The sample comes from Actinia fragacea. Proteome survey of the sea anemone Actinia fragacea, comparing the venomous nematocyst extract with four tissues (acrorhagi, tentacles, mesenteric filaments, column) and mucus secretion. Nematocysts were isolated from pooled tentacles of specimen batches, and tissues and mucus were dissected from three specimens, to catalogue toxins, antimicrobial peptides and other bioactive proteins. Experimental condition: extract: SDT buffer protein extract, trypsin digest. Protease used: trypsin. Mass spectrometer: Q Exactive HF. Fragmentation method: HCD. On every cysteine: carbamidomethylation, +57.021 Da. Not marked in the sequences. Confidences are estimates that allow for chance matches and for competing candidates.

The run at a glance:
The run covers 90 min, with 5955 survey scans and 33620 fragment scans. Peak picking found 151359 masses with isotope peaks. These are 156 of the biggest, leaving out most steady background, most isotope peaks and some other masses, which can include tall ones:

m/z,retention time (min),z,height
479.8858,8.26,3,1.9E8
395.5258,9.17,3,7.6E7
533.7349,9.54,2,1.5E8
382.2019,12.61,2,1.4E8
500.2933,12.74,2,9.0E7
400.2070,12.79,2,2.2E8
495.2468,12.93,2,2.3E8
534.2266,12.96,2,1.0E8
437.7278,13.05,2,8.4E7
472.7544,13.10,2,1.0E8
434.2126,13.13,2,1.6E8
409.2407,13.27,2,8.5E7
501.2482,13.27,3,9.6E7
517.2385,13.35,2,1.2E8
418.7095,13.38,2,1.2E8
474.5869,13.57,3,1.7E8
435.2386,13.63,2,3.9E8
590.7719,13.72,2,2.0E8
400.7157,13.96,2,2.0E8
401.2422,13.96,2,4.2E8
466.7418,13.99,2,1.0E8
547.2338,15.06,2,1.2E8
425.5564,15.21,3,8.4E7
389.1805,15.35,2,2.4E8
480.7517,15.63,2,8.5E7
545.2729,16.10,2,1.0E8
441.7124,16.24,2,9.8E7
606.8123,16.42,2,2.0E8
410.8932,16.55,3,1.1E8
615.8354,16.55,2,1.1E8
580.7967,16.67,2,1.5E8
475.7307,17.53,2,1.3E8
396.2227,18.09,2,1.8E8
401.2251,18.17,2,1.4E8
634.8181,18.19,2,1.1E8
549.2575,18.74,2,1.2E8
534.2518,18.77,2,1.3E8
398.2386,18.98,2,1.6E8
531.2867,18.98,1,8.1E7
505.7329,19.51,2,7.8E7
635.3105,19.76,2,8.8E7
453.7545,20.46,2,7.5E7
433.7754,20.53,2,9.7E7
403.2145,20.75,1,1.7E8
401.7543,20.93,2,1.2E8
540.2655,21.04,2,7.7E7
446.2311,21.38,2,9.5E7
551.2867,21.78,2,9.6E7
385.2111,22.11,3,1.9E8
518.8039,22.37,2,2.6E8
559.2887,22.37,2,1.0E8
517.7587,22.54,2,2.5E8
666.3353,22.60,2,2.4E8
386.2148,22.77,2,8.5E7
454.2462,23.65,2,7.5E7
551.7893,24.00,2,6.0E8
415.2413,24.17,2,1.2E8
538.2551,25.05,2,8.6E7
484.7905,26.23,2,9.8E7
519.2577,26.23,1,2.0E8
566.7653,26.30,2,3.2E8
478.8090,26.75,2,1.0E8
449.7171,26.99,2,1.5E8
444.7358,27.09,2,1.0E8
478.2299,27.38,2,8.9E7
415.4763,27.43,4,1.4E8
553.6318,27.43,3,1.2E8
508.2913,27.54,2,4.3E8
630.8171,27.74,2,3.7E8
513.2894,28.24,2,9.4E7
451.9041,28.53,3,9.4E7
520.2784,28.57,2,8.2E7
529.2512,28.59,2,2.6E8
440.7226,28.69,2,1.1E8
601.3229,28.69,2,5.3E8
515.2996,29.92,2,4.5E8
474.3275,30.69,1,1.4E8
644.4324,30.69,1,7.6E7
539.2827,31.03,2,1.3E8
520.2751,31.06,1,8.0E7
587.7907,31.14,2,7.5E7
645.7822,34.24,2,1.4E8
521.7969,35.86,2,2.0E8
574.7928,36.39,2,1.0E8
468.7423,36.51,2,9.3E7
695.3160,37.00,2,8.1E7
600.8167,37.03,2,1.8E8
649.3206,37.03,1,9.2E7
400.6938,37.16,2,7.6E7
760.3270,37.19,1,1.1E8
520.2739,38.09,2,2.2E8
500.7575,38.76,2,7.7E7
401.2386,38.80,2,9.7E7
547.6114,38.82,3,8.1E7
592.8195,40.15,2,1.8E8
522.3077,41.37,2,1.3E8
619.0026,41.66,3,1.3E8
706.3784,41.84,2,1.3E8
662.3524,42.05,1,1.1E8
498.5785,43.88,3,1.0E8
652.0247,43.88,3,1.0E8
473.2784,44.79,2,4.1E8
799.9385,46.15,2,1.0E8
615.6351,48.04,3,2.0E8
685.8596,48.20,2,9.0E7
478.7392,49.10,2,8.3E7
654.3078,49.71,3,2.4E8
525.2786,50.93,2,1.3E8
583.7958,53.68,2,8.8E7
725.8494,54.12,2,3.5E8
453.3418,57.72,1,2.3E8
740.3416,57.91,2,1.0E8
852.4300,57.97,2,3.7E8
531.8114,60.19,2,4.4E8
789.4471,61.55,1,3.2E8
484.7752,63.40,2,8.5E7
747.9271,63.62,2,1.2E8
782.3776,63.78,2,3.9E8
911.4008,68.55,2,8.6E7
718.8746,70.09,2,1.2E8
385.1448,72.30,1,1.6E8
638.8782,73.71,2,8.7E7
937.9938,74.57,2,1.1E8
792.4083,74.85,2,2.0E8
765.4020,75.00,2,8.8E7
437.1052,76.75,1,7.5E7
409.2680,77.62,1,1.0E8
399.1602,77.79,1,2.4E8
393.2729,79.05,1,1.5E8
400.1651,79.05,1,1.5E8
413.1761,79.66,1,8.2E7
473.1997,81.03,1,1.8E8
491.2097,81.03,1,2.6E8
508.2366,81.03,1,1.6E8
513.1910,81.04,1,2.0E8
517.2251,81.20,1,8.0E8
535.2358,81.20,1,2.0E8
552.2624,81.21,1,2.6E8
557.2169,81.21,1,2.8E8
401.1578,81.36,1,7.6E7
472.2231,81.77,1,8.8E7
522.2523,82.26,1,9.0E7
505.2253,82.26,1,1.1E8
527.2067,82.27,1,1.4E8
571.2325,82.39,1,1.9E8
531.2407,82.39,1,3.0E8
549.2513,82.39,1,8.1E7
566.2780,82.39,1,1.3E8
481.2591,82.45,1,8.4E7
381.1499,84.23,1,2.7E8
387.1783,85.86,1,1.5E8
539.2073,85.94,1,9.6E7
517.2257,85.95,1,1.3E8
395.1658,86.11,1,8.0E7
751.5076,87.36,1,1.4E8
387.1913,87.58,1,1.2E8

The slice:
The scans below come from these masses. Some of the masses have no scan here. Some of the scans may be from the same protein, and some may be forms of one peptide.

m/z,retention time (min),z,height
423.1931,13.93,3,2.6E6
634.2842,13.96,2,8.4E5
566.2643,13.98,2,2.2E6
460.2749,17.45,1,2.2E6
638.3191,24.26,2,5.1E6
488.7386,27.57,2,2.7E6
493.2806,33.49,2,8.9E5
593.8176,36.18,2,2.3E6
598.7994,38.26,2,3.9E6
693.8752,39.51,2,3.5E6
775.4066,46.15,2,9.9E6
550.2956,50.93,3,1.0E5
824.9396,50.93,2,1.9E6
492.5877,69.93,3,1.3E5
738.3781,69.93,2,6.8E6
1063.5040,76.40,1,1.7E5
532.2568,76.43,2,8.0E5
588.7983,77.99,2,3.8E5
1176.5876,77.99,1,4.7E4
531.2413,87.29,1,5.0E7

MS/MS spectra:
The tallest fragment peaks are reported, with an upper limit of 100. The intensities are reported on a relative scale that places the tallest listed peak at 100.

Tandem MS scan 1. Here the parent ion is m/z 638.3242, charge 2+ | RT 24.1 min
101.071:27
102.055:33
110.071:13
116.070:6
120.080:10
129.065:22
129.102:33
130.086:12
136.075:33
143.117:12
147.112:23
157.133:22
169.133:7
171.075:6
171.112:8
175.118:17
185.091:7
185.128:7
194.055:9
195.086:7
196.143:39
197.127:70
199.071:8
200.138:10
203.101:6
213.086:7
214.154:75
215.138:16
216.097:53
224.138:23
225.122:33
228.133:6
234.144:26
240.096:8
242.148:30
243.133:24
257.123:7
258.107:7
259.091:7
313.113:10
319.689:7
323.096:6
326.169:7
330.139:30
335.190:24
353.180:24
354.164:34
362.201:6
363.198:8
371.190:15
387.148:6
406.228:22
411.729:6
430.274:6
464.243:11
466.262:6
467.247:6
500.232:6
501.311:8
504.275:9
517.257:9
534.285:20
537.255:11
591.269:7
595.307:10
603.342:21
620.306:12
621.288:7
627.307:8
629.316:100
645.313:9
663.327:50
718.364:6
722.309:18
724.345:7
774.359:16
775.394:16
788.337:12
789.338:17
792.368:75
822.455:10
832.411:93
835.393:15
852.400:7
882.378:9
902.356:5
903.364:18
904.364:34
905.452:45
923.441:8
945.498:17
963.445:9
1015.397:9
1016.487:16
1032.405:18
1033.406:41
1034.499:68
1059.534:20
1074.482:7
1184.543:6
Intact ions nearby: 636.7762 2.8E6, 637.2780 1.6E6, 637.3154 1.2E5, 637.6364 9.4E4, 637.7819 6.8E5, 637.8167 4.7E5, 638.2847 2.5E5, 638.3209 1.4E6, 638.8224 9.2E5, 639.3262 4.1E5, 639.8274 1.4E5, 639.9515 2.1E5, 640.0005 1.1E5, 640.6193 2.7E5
Identified fragments: nothing assigned
Shortlist: no peptide assigned

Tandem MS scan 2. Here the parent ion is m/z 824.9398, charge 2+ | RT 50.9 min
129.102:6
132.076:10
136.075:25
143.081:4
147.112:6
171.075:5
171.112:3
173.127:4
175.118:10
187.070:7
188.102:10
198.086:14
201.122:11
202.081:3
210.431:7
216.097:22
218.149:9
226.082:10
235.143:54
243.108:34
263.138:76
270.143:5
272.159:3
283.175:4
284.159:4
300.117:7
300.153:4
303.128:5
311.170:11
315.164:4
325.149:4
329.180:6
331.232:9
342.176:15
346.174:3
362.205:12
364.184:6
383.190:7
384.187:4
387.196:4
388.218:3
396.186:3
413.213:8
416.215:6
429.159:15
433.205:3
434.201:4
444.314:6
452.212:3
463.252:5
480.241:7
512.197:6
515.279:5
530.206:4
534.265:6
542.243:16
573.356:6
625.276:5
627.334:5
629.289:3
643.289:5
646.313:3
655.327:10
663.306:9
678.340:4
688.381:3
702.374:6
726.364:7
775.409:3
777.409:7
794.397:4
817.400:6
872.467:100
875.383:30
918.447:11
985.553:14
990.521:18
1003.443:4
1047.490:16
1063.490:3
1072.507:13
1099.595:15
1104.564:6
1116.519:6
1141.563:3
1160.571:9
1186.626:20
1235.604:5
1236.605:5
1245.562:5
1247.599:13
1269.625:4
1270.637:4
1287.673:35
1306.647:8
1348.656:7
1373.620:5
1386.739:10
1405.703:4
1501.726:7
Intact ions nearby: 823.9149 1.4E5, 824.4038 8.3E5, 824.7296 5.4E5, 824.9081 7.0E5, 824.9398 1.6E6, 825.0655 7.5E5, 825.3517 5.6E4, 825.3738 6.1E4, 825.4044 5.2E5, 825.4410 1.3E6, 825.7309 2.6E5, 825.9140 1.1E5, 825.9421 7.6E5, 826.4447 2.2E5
Identified fragments: 872.467 y8, 263.138 b2, 235.143 a2, 1287.673 y12, 136.075 Imm-Y, 1186.626 y11, 542.243 internal PSDEI, 429.159 internal PSDE, 1099.595 y10, 985.553 y9, 362.205 b3, 201.122 y2-NH3, 1386.739 y13, 655.327 internal PSDEIL, 331.232 y3, 218.149 y2, 300.117 internal PSD, 777.409 b7, 147.112 y1, 444.314 y4, 364.184 internal YVT, 129.102 y1-H2O, 573.356 y5, 416.215 internal TSNL, 463.252 b4, 303.128 internal TSN, 1270.637 y12-NH3, 315.164 internal SNL, 775.409 y7, 688.381 y6, 646.313 b6-H2O, 202.081 internal SN, 346.174 internal YVT-H2O
Shortlist:
  VYVTSNLPSDEILAK, 99%
Protein: Copper transport protein ATOX1 (LOC116308773, A0A6P8J5W7, Actinia tenebrosa)

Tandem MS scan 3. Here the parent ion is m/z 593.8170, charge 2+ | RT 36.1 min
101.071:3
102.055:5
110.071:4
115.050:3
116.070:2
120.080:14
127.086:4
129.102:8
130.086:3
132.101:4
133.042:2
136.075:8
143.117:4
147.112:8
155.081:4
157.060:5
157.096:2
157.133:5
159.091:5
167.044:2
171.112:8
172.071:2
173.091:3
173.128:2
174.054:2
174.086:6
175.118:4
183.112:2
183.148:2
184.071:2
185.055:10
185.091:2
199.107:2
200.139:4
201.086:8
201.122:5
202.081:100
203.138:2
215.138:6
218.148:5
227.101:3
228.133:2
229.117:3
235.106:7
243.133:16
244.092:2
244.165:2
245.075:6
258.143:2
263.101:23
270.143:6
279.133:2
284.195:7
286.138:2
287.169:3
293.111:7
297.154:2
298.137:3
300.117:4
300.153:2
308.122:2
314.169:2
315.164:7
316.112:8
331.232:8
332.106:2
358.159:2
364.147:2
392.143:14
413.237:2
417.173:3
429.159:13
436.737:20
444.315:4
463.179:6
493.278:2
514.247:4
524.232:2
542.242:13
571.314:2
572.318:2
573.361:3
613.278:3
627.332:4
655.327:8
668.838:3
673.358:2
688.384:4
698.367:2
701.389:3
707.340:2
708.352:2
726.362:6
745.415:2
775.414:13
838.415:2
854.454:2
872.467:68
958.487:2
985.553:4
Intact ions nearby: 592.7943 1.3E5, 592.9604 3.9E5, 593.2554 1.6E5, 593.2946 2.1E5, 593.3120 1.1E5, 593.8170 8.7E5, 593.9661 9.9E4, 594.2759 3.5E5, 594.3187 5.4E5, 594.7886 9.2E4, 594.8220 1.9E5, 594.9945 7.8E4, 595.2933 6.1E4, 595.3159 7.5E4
Compared with scan 2, this peptide measures about 462.25 Da lighter. The peaks in common include that scan's y2, y3, y4, y5, y6, y7, y8 and y9. Shifted by that mass: that scan's b7 to 315.164 (b3 here).
Identified fragments: 202.081 b2, 872.467 y8, 436.737 y8^2, 243.133 internal EI, 775.414 y7, 542.242 internal PSDEI, 429.159 internal PSDE, 185.055 b2-NH3, 129.102 y1-H2O, 655.327 internal PSDEIL, 331.232 y3, 147.112 y1, 315.164 b3, 215.138 internal EI-CO, 245.075 internal DE, 174.086 a2, 102.055 Imm-E, 201.122 y2-NH3, 218.148 y2, 688.384 y6, 985.553 y9, 300.117 internal PSD, 200.139 y2-H2O, 444.315 y4, 298.137 b3-NH3, 573.361 y5, 287.169 a3, 130.086 y1-NH3, 185.091 internal PS, 228.133 internal NL, 157.096 internal PS-CO, 854.454 y8-H2O, 184.071 b2-H2O, 332.106 internal SDE, 493.278 y9^2, 297.154 b3-H2O, 358.159 internal DEI
Shortlist:
  SNLPSDEILAK, 99%
Protein: Copper transport protein ATOX1 (LOC116308773, A0A6P8J5W7, Actinia tenebrosa)

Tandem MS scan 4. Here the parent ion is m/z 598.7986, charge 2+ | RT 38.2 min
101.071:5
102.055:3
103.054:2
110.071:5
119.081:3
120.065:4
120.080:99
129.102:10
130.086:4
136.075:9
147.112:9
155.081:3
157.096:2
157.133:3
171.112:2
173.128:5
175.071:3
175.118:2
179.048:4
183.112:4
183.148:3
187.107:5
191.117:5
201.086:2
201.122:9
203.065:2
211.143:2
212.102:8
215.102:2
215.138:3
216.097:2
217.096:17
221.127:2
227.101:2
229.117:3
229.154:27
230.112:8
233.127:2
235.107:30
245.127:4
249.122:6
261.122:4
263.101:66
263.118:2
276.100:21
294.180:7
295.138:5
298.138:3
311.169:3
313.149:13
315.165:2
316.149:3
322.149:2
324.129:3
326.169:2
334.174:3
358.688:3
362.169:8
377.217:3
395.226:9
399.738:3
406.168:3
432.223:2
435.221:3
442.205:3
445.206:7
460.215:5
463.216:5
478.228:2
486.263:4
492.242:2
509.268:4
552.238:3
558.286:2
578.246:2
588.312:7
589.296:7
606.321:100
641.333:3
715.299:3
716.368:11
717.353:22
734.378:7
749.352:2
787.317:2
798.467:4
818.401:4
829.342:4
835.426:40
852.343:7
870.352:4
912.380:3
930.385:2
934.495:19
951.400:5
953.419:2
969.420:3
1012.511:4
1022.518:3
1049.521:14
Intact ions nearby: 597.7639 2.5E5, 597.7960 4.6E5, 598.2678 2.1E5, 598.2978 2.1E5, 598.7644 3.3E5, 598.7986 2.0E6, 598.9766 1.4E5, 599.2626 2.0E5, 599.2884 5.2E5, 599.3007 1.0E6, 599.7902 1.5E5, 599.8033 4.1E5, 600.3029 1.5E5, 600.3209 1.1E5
Identified fragments: 606.321 y5, 120.080 Imm-F, 263.101 b2, 835.426 y7, 235.107 a2, 717.353 y6-NH3, 934.495 y8, 1049.521 y9, 313.149 internal PNT, 716.368 y6-H2O, 129.102 y1-H2O, 201.122 internal VT, 147.112 y1, 395.226 y3, 212.102 internal PN, 230.112 internal TQ, 362.169 b3, 734.378 y6, 589.296 y5-NH3, 294.180 y2, 445.206 b4-H2O, 588.312 y5-H2O, 249.122 internal TF, 101.071 Imm-Q, 295.138 internal PNT-H2O, 187.107 internal DV-CO, 460.215 internal PNTF, 173.128 internal VT-CO, 463.216 b4, 183.112 internal VT-H2O, 130.086 y1-NH3, 509.268 y4, 818.401 y7-NH3, 298.138 internal DVT-H2O, 435.221 a4, 358.688 y6-H2O^2, 377.217 y3-H2O, 334.174 a3, 316.149 internal DVT, 221.127 internal TF-CO, 492.242 y4-NH3, 216.097 internal NT, 215.102 internal DV
Shortlist:
  FDVTQPNTFK, 99%
Protein: Ras-related protein Rab-7a (LOC116301417, A0A6P8IIF8, Actinia tenebrosa)

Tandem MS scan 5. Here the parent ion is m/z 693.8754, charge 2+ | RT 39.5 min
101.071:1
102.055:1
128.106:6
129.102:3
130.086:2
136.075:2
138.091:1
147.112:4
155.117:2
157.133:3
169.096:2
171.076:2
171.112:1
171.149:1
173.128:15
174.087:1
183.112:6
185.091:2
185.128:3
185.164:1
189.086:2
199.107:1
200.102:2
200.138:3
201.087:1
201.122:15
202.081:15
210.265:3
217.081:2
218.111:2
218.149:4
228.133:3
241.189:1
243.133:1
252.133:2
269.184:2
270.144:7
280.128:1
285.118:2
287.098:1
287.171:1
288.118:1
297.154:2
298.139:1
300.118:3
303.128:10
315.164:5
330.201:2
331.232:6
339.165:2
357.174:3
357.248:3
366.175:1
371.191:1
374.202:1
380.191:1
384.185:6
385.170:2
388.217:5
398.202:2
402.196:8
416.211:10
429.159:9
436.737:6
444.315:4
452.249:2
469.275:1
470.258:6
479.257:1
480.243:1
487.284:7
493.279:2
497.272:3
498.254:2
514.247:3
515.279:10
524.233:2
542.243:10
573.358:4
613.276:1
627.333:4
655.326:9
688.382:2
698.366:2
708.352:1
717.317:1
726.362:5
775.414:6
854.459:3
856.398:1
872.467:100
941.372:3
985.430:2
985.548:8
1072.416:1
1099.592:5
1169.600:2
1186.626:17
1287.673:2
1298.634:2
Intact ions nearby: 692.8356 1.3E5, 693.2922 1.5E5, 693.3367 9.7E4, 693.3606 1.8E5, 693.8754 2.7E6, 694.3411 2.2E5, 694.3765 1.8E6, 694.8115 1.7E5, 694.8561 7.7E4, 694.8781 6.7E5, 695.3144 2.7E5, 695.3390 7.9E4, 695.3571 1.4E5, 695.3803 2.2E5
Relative to scan 3, this peptide measures about 200.12 Da heavier. Shared peaks include that scan's y4, y5, y6, y7, y8, y8^2, y9 and y9^2. Moved by the same mass: that scan's b2 to 402.196 (b4 here), b3 to 515.279 (b5 here).
Identified fragments: 872.467 y8, 1186.626 y11, 201.122 b2, 202.081 internal SN, 173.128 a2, 416.211 internal TSNL, 515.279 b5, 542.243 internal PSDEI, 303.128 internal TSN, 655.326 internal PSDEIL, 429.159 internal PSDE, 985.548 y9, 402.196 b4, 270.144 b3-H2O, 487.284 a5, 331.232 y3, 384.185 b4-H2O, 775.414 y7, 183.112 b2-H2O, 436.737 y8^2, 1099.592 y10, 315.164 internal SNL, 573.358 y5, 147.112 y1, 444.315 y4, 218.149 y2, 200.138 y2-H2O, 300.118 internal PSD, 129.102 y1-H2O, 157.133 internal LA-CO, 185.128 internal LA, 228.133 internal NL, 497.272 b5-H2O, 854.459 y8-H2O, 285.118 internal TSN-H2O, 1169.600 b11, 688.382 y6, 1287.673 y12, 297.154 internal SNL-H2O, 498.254 b5-NH3, 185.091 internal PS, 189.086 internal TS, 385.170 b4-NH3, 493.279 y9^2, 130.086 y1-NH3, 171.076 internal TS-H2O, 243.133 internal EI, 374.202 a4, 102.055 Imm-E, 174.087 internal SN-CO
Shortlist:
  VTSNLPSDEILAK, 99%
Protein: Copper transport protein ATOX1 (LOC116308773, A0A6P8J5W7, Actinia tenebrosa)

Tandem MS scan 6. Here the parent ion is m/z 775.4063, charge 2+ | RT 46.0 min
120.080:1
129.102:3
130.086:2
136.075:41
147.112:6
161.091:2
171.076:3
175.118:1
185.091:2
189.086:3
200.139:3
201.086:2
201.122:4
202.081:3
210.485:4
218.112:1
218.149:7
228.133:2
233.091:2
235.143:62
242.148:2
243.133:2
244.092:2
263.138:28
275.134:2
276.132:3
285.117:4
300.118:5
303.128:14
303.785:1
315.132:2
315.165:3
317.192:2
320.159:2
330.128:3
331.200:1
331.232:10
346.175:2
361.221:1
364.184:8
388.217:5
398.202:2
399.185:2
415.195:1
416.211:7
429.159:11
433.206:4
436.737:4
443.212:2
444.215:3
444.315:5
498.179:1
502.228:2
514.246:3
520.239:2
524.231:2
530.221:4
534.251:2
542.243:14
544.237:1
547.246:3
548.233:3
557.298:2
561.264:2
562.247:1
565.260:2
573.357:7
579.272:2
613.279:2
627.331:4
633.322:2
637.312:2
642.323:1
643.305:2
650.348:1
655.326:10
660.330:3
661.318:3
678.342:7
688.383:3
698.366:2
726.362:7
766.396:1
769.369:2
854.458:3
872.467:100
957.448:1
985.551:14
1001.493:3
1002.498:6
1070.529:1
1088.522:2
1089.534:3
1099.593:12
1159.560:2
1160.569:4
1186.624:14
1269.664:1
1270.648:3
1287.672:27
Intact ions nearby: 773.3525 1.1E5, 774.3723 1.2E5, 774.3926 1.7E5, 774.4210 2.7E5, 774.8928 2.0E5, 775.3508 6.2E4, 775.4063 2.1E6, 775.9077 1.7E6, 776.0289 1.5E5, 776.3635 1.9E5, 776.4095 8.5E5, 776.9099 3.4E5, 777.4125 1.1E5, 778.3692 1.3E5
Relative to scan 2, the neutral mass is about 99.07 Da lighter. The peaks in common include scan 2's y4, y5, y6, y8, y9, y10, y11 and y12. Moved by the same mass: that scan's b3 to 263.138 (b2 here), b4 to 364.184 (b3 here), b7 to 678.342 (b6 here).
Identified fragments: 872.467 y8, 235.143 a2, 136.075 Imm-Y, 263.138 b2, 1287.672 y12, 1186.624 y11, 303.128 internal TSN, 985.551 y9, 542.243 internal PSDEI, 1099.593 y10, 429.159 internal PSDE, 655.326 internal PSDEIL, 331.232 y3, 364.184 b3, 416.211 internal TSNL, 573.357 y5, 678.342 b6, 218.149 y2, 147.112 y1, 444.315 y4, 300.118 internal PSD, 433.206 b4-H2O, 201.122 y2-NH3, 285.117 internal TSN-H2O, 436.737 y8^2, 547.246 b5-H2O, 200.139 y2-H2O, 202.081 internal SN, 548.233 b5-NH3, 129.102 y1-H2O, 1270.648 y12-NH3, 660.330 b6-H2O, 171.076 internal TS-H2O, 688.383 y6, 315.165 internal SNL, 189.086 internal TS, 854.458 y8-H2O, 661.318 b6-NH3, 346.175 b3-H2O, 243.133 internal EI, 565.260 b5, 161.091 internal TS-CO, 228.133 internal NL, 185.091 internal PS, 130.086 y1-NH3, 766.396 p-H2O^2, 650.348 a6, 1269.664 y12-H2O
Shortlist:
  YVTSNLPSDEILAK, 99%
Protein: Copper transport protein ATOX1 (LOC116308773, A0A6P8J5W7, Actinia tenebrosa)

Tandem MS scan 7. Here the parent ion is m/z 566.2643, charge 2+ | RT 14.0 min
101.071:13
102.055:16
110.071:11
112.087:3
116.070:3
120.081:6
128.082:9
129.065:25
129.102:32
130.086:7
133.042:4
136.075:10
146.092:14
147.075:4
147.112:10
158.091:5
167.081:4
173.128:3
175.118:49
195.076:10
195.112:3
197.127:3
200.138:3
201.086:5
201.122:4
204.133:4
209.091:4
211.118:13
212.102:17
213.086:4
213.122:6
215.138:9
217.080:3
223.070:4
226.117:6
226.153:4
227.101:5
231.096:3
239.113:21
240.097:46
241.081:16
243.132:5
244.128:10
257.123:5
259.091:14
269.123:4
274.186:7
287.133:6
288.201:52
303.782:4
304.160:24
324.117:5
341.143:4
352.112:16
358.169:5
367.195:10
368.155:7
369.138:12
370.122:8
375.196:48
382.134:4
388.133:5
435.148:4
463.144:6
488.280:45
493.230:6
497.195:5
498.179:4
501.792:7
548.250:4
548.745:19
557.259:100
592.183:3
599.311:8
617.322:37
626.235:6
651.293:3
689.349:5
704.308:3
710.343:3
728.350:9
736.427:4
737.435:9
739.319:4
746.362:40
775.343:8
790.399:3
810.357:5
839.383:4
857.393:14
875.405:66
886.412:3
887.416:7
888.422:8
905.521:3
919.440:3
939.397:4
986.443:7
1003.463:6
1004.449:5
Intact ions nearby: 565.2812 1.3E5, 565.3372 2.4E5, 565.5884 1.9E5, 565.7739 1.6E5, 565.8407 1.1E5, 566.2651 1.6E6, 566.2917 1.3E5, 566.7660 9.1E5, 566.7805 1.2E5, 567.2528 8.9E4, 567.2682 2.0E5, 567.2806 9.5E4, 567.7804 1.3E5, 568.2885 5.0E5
Identified fragments: 557.259 p-H2O^2, 875.405 y7, 175.118 y1, 375.196 y3, 240.097 b2-NH3, 488.280 y4, 746.362 y6, 617.322 y5, 304.160 y2, 239.113 b2-H2O, 102.055 Imm-E, 241.081 internal EE-H2O, 857.393 y7-H2O, 259.091 internal EE, 101.071 a1, 369.138 b3-NH3, 215.138 internal EL-CO, 728.350 y6-H2O, 370.122 internal EEE-H2O, 599.311 y5-H2O, 986.443 y8-NH3, 368.155 b3-H2O, 1003.463 y8, 626.235 b5-H2O, 287.133 y2-NH3, 493.230 y8-H2O^2, 358.169 a3, 388.133 internal EEE, 257.123 b2, 243.132 internal EL, 201.086 internal AE, 158.091 y1-NH3, 810.357 b7-H2O, 497.195 b4-H2O, 739.319 b6-H2O, 498.179 b4-NH3, 939.397 b8-H2O, 231.096 internal EE-CO, 112.087 Imm-R-NH3
Shortlist:
  QQEEELAER, 99%
Protein: Uncharacterized protein LOC116304714 (LOC116304714, A0A6P8ITV1, Actinia tenebrosa)

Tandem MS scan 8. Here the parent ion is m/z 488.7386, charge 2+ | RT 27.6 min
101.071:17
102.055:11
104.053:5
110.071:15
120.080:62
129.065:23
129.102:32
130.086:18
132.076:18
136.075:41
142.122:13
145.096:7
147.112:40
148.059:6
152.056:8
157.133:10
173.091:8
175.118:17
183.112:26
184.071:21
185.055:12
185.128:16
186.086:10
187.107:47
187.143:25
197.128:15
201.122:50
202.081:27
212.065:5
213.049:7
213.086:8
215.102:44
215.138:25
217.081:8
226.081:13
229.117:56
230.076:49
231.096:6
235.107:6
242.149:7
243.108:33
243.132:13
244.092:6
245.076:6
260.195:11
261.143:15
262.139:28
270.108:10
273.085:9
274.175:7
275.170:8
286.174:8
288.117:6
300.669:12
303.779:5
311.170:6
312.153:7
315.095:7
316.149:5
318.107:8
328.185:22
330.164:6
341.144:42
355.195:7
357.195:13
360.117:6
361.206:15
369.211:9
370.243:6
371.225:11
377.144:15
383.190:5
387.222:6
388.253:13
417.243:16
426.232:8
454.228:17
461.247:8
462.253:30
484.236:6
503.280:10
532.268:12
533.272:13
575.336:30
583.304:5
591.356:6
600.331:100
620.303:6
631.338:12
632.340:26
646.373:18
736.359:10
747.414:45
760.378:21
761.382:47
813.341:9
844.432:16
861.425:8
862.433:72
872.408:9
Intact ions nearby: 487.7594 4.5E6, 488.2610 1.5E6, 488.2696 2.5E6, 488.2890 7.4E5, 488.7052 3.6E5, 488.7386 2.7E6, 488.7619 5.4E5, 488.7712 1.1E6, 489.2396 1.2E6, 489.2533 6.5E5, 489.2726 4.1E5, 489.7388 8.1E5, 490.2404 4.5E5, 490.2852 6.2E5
Identified fragments: 600.331 y5, 862.433 y7, 120.080 Imm-F, 230.076 b2, 341.144 internal PDQ, 147.112 y1, 129.102 y1-H2O, 202.081 a2, 130.086 y1-NH3, 101.071 Imm-Q, 454.228 internal PDQI, 377.144 b3, 388.253 y3, 300.669 y5^2, 260.195 y2, 371.225 y3-NH3, 503.280 y4, 813.341 b7-NH3, 213.049 b2-NH3, 360.117 b3-NH3, 370.243 y3-H2O, 583.304 y5-NH3, 212.065 b2-H2O
Shortlist:
  NDFPDQIK, 99%
Protein: Ras-related protein Rab-7a (LOC116301417, A0A6P8IIF8, Actinia tenebrosa)

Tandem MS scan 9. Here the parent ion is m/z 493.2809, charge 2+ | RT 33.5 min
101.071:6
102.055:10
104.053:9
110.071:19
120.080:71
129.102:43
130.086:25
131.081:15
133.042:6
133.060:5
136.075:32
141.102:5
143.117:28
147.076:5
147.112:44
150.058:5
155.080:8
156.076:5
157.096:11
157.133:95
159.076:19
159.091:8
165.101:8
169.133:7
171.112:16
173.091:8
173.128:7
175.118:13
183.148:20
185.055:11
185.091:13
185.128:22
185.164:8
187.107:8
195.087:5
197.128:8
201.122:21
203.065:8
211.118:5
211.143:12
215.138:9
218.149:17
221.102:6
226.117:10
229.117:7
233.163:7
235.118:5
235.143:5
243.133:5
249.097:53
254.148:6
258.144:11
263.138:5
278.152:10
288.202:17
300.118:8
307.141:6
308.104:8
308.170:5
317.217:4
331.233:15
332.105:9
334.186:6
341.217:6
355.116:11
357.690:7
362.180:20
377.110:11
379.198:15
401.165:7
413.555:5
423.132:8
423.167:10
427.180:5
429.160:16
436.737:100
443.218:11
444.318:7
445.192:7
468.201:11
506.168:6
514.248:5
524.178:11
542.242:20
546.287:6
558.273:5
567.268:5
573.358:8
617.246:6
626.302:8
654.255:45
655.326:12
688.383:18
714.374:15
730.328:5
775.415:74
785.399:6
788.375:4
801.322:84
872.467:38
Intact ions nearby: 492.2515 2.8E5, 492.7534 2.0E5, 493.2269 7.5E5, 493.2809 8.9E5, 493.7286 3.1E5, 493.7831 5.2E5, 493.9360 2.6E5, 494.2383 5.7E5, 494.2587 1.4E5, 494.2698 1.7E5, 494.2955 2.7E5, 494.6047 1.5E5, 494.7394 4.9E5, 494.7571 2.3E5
Relative to scan 3, this peptide measures about 201.07 Da lighter. Shared peaks include that scan's y2, y3, y4, y5, y6, y7, y8 and y8^2.
Identified fragments: 436.737 y8^2, 775.415 y7, 147.112 y1, 129.102 y1-H2O, 872.467 y8, 130.086 y1-NH3, 201.122 y2-NH3, 542.242 b5, 183.148 a2, 688.383 y6, 218.149 y2, 429.160 internal PSDE, 331.233 y3, 655.326 b6, 211.143 b2, 102.055 Imm-E, 332.105 internal SDE, 573.358 y5, 300.118 internal PSD, 444.318 y4, 445.192 internal SDEI, 514.248 a5
Shortlist:
  LPSDEILAK, 99%
Protein: Copper transport protein ATOX1 (LOC116308773, A0A6P8J5W7, Actinia tenebrosa)

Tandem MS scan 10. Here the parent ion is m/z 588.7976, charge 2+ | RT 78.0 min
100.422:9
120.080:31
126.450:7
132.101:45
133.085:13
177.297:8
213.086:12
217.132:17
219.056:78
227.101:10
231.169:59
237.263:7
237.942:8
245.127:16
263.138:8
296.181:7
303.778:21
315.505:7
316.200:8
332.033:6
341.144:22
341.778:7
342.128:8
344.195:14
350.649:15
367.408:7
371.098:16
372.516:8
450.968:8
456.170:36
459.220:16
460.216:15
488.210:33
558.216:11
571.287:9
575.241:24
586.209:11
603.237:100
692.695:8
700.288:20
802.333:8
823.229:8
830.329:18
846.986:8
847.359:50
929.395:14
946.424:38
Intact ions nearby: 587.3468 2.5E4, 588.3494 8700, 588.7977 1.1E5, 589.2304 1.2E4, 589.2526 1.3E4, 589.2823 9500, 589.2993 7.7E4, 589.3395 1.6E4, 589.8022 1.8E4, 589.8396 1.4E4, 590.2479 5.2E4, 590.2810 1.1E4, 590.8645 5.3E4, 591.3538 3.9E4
Identified fragments: 603.237 b5, 231.169 y2, 847.359 b7, 132.101 y1, 946.424 b8, 456.170 b4, 488.210 internal PENF, 120.080 Imm-F, 575.241 a5, 341.144 internal PEN, 700.288 b6, 830.329 b7-NH3, 217.132 internal FP-CO, 245.127 internal FP, 344.195 internal PFV, 929.395 b8-NH3, 213.086 b2, 586.209 b5-NH3, 227.101 internal PE, 342.128 b3
Shortlist:
  DPENFPFVVL, 99%
Protein: Ras-related protein Rab-7a (LOC116301417, A0A6P8IIF8, Actinia tenebrosa)

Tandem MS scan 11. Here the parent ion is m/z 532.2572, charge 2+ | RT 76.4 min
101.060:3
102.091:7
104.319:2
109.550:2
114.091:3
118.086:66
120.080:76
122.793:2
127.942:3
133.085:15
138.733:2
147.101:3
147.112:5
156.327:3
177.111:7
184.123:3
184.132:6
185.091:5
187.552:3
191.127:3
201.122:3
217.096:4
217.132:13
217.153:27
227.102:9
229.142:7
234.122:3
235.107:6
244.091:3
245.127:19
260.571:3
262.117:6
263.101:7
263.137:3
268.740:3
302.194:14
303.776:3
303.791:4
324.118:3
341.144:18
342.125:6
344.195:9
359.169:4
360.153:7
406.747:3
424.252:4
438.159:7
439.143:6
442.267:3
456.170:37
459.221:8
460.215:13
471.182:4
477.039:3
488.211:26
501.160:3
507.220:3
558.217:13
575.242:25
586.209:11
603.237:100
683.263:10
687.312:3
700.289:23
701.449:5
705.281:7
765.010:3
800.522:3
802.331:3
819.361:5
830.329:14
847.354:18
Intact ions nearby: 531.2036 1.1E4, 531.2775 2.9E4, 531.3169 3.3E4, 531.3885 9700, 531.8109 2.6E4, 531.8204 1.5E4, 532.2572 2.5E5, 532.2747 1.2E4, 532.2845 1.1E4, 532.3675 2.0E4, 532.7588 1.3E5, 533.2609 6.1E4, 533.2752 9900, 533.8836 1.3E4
Against scan 10, this peptide measures about 113.08 Da lighter. The peaks in common include that scan's b3, b4, b5, b6 and b7. Moved by the same mass: scan 10's y2 to 118.086 (y1 here).
Identified fragments: 603.237 b5, 120.080 Imm-F, 118.086 y1, 456.170 b4, 217.153 y2, 488.211 internal PENF, 575.242 a5, 700.289 b6, 245.127 internal FP, 341.144 internal PEN, 847.354 b7, 830.329 b7-NH3, 217.132 internal FP-CO, 586.209 b5-NH3, 683.263 b6-NH3, 344.195 internal PFV, 227.102 internal PE, 438.159 b4-H2O, 262.117 internal NF, 342.125 b3, 439.143 b4-NH3, 185.091 a2, 819.361 a7, 359.169 internal NFP, 234.122 internal NF-CO, 324.118 b3-H2O, 244.091 internal EN
Shortlist:
  DPENFPFVV, 99%
Protein: Ras-related protein Rab-7a (LOC116301417, A0A6P8IIF8, Actinia tenebrosa)

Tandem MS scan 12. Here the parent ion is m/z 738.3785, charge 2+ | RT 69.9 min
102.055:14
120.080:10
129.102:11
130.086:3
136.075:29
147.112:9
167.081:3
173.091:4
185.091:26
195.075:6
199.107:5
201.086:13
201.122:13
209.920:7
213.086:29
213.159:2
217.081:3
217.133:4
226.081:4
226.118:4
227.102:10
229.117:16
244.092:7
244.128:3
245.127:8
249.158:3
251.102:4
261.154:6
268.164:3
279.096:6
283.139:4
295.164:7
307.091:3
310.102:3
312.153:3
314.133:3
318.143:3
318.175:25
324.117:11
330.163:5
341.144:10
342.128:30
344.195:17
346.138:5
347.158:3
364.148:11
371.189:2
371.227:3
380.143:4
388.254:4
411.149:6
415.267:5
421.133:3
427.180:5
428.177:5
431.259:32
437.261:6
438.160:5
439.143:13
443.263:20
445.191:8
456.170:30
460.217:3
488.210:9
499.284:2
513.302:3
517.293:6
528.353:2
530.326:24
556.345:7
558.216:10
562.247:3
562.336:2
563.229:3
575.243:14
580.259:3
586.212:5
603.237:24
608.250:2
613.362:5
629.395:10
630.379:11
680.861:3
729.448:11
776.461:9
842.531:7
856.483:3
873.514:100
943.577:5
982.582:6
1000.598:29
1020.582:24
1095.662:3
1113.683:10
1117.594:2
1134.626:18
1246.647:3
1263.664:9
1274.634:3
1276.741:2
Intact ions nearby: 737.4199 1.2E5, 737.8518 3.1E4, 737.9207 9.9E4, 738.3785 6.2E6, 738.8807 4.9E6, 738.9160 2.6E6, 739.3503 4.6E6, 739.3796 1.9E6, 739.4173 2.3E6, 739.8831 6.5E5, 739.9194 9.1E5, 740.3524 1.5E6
Against scan 10, this peptide measures about 299.16 Da heavier. Shared peaks include scan 10's b2, b3, b4 and b5. Moved by the same mass: that scan's y1 to 431.259 (y4 here), y2 to 530.326 (y5 here).
Identified fragments: 873.514 y8, 431.259 y4, 342.128 b3, 456.170 b4, 213.086 b2, 185.091 a2, 318.175 y3, 1020.582 y9, 530.326 y5, 603.237 b5, 443.263 internal PFVV, 1134.626 y10, 344.195 internal PFV, 575.243 a5, 102.055 Imm-E, 439.143 b4-NH3, 324.117 b3-H2O, 129.102 y1-H2O, 629.395 y6, 341.144 internal PEN, 120.080 Imm-F, 227.102 internal PE, 488.210 internal PENF, 147.112 y1, 776.461 y7, 1263.664 y11, 245.127 internal FP, 244.092 internal EN, 556.345 internal PFVVL, 437.261 y8^2, 195.075 b2-H2O, 261.154 y2, 199.107 internal PE-CO, 438.160 b4-H2O, 428.177 a4, 586.212 b5-NH3, 226.081 internal EN-H2O, 217.133 internal FP-CO, 856.483 y8-NH3, 244.128 y2-NH3, 130.086 y1-NH3, 314.133 a3, 1246.647 y11-NH3, 680.861 y12^2, 513.302 y5-NH3, 1117.594 y10-NH3, 213.159 internal VL
Shortlist:
  DPENFPFVVLGNK, 99%
Protein: Ras-related protein Rab-7a (LOC116301417, A0A6P8IIF8, Actinia tenebrosa)

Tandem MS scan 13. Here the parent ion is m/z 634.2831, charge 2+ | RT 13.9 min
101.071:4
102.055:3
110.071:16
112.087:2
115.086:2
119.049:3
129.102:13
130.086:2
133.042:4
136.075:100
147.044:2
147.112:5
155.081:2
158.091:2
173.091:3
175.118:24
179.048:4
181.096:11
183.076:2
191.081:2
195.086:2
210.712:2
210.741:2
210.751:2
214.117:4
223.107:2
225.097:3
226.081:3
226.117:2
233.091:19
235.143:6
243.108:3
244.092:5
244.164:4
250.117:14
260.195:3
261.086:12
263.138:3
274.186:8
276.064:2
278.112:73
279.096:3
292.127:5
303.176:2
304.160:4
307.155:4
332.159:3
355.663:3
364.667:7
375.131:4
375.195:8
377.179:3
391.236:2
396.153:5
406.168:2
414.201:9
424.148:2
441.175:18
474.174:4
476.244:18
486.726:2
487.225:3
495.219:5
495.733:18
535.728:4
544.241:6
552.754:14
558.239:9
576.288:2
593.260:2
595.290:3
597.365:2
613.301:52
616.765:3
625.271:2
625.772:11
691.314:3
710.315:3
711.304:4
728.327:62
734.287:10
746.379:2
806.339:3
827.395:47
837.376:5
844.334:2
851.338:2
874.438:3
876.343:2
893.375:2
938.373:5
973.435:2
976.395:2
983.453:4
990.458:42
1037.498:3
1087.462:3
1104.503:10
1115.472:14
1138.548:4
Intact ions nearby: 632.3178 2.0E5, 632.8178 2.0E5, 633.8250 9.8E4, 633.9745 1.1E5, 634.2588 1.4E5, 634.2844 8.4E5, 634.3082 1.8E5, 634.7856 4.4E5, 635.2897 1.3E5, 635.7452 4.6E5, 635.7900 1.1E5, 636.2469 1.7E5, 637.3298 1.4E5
Identified fragments: 136.075 Imm-Y, 278.112 b2, 728.327 y6, 613.301 y5, 827.395 y7, 990.458 y8, 175.118 y1, 495.733 y8^2, 441.175 b3, 476.244 y4, 110.071 Imm-H, 250.117 a2, 552.754 y9^2, 261.086 b2-NH3, 625.772 p-NH3^2, 1104.503 y9, 414.201 y7^2, 375.195 y3, 364.667 y6^2, 235.143 internal YV-CO, 544.241 y9-NH3^2, 307.155 y5^2, 711.304 y6-NH3, 304.160 y2, 355.663 y6-H2O^2, 102.055 Imm-E, 487.225 y8-NH3^2, 595.290 y5-H2O, 377.179 internal NYV, 710.315 y6-H2O, 173.091 internal TA, 263.138 internal YV, 876.343 b7-NH3, 155.081 internal TA-H2O, 486.726 y8-H2O^2, 973.435 y8-NH3, 158.091 y1-NH3, 424.148 b3-NH3, 893.375 b7, 112.087 Imm-R-NH3
Shortlist:
  YNYVDHTAER, 90%
Protein: Uncharacterized protein LOC116304714 (LOC116304714, A0A6P8ITV1, Actinia tenebrosa)

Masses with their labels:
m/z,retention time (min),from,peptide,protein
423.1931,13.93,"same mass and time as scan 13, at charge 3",YNYVDHTAER,Uncharacterized protein LOC116304714 (A0A6P8ITV1)
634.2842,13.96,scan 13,YNYVDHTAER,Uncharacterized protein LOC116304714 (A0A6P8ITV1)
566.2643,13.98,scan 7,QQEEELAER,Uncharacterized protein LOC116304714 (A0A6P8ITV1)
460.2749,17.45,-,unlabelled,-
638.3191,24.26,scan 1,unlabelled,-
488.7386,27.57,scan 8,NDFPDQIK,Ras-related protein Rab-7a (A0A6P8IIF8)
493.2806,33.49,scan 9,LPSDEILAK,Copper transport protein ATOX1 (A0A6P8J5W7)
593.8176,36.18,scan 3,SNLPSDEILAK,Copper transport protein ATOX1 (A0A6P8J5W7)
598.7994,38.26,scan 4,FDVTQPNTFK,Ras-related protein Rab-7a (A0A6P8IIF8)
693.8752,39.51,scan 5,VTSNLPSDEILAK,Copper transport protein ATOX1 (A0A6P8J5W7)
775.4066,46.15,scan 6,YVTSNLPSDEILAK,Copper transport protein ATOX1 (A0A6P8J5W7)
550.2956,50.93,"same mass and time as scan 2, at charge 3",VYVTSNLPSDEILAK,Copper transport protein ATOX1 (A0A6P8J5W7)
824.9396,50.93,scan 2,VYVTSNLPSDEILAK,Copper transport protein ATOX1 (A0A6P8J5W7)
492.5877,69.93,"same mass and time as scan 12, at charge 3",DPENFPFVVLGNK,Ras-related protein Rab-7a (A0A6P8IIF8)
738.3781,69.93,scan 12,DPENFPFVVLGNK,Ras-related protein Rab-7a (A0A6P8IIF8)
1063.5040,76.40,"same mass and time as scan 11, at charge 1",DPENFPFVV,Ras-related protein Rab-7a (A0A6P8IIF8)
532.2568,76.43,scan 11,DPENFPFVV,Ras-related protein Rab-7a (A0A6P8IIF8)
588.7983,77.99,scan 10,DPENFPFVVL,Ras-related protein Rab-7a (A0A6P8IIF8)
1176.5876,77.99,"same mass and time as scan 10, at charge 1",DPENFPFVVL,Ras-related protein Rab-7a (A0A6P8IIF8)
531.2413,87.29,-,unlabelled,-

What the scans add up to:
- Scans 2, 3, 5, 6 and 9: 5 peptides of Copper transport protein ATOX1 (LOC116308773, A0A6P8J5W7, Actinia tenebrosa). These scans cover residues 42-56 of its 70 residues.
- Scans 4, 8, 10, 11 and 12: 5 peptides of Ras-related protein Rab-7a (LOC116301417, A0A6P8IIF8, Actinia tenebrosa). These scans cover residues 88-97, 114-126 and 184-191 of its 205 residues.
- Scans 7 and 13: 2 peptides of Uncharacterized protein LOC116304714 (LOC116304714, A0A6P8ITV1, Actinia tenebrosa). These scans cover residues 12-21 and 67-75 of its 453 residues.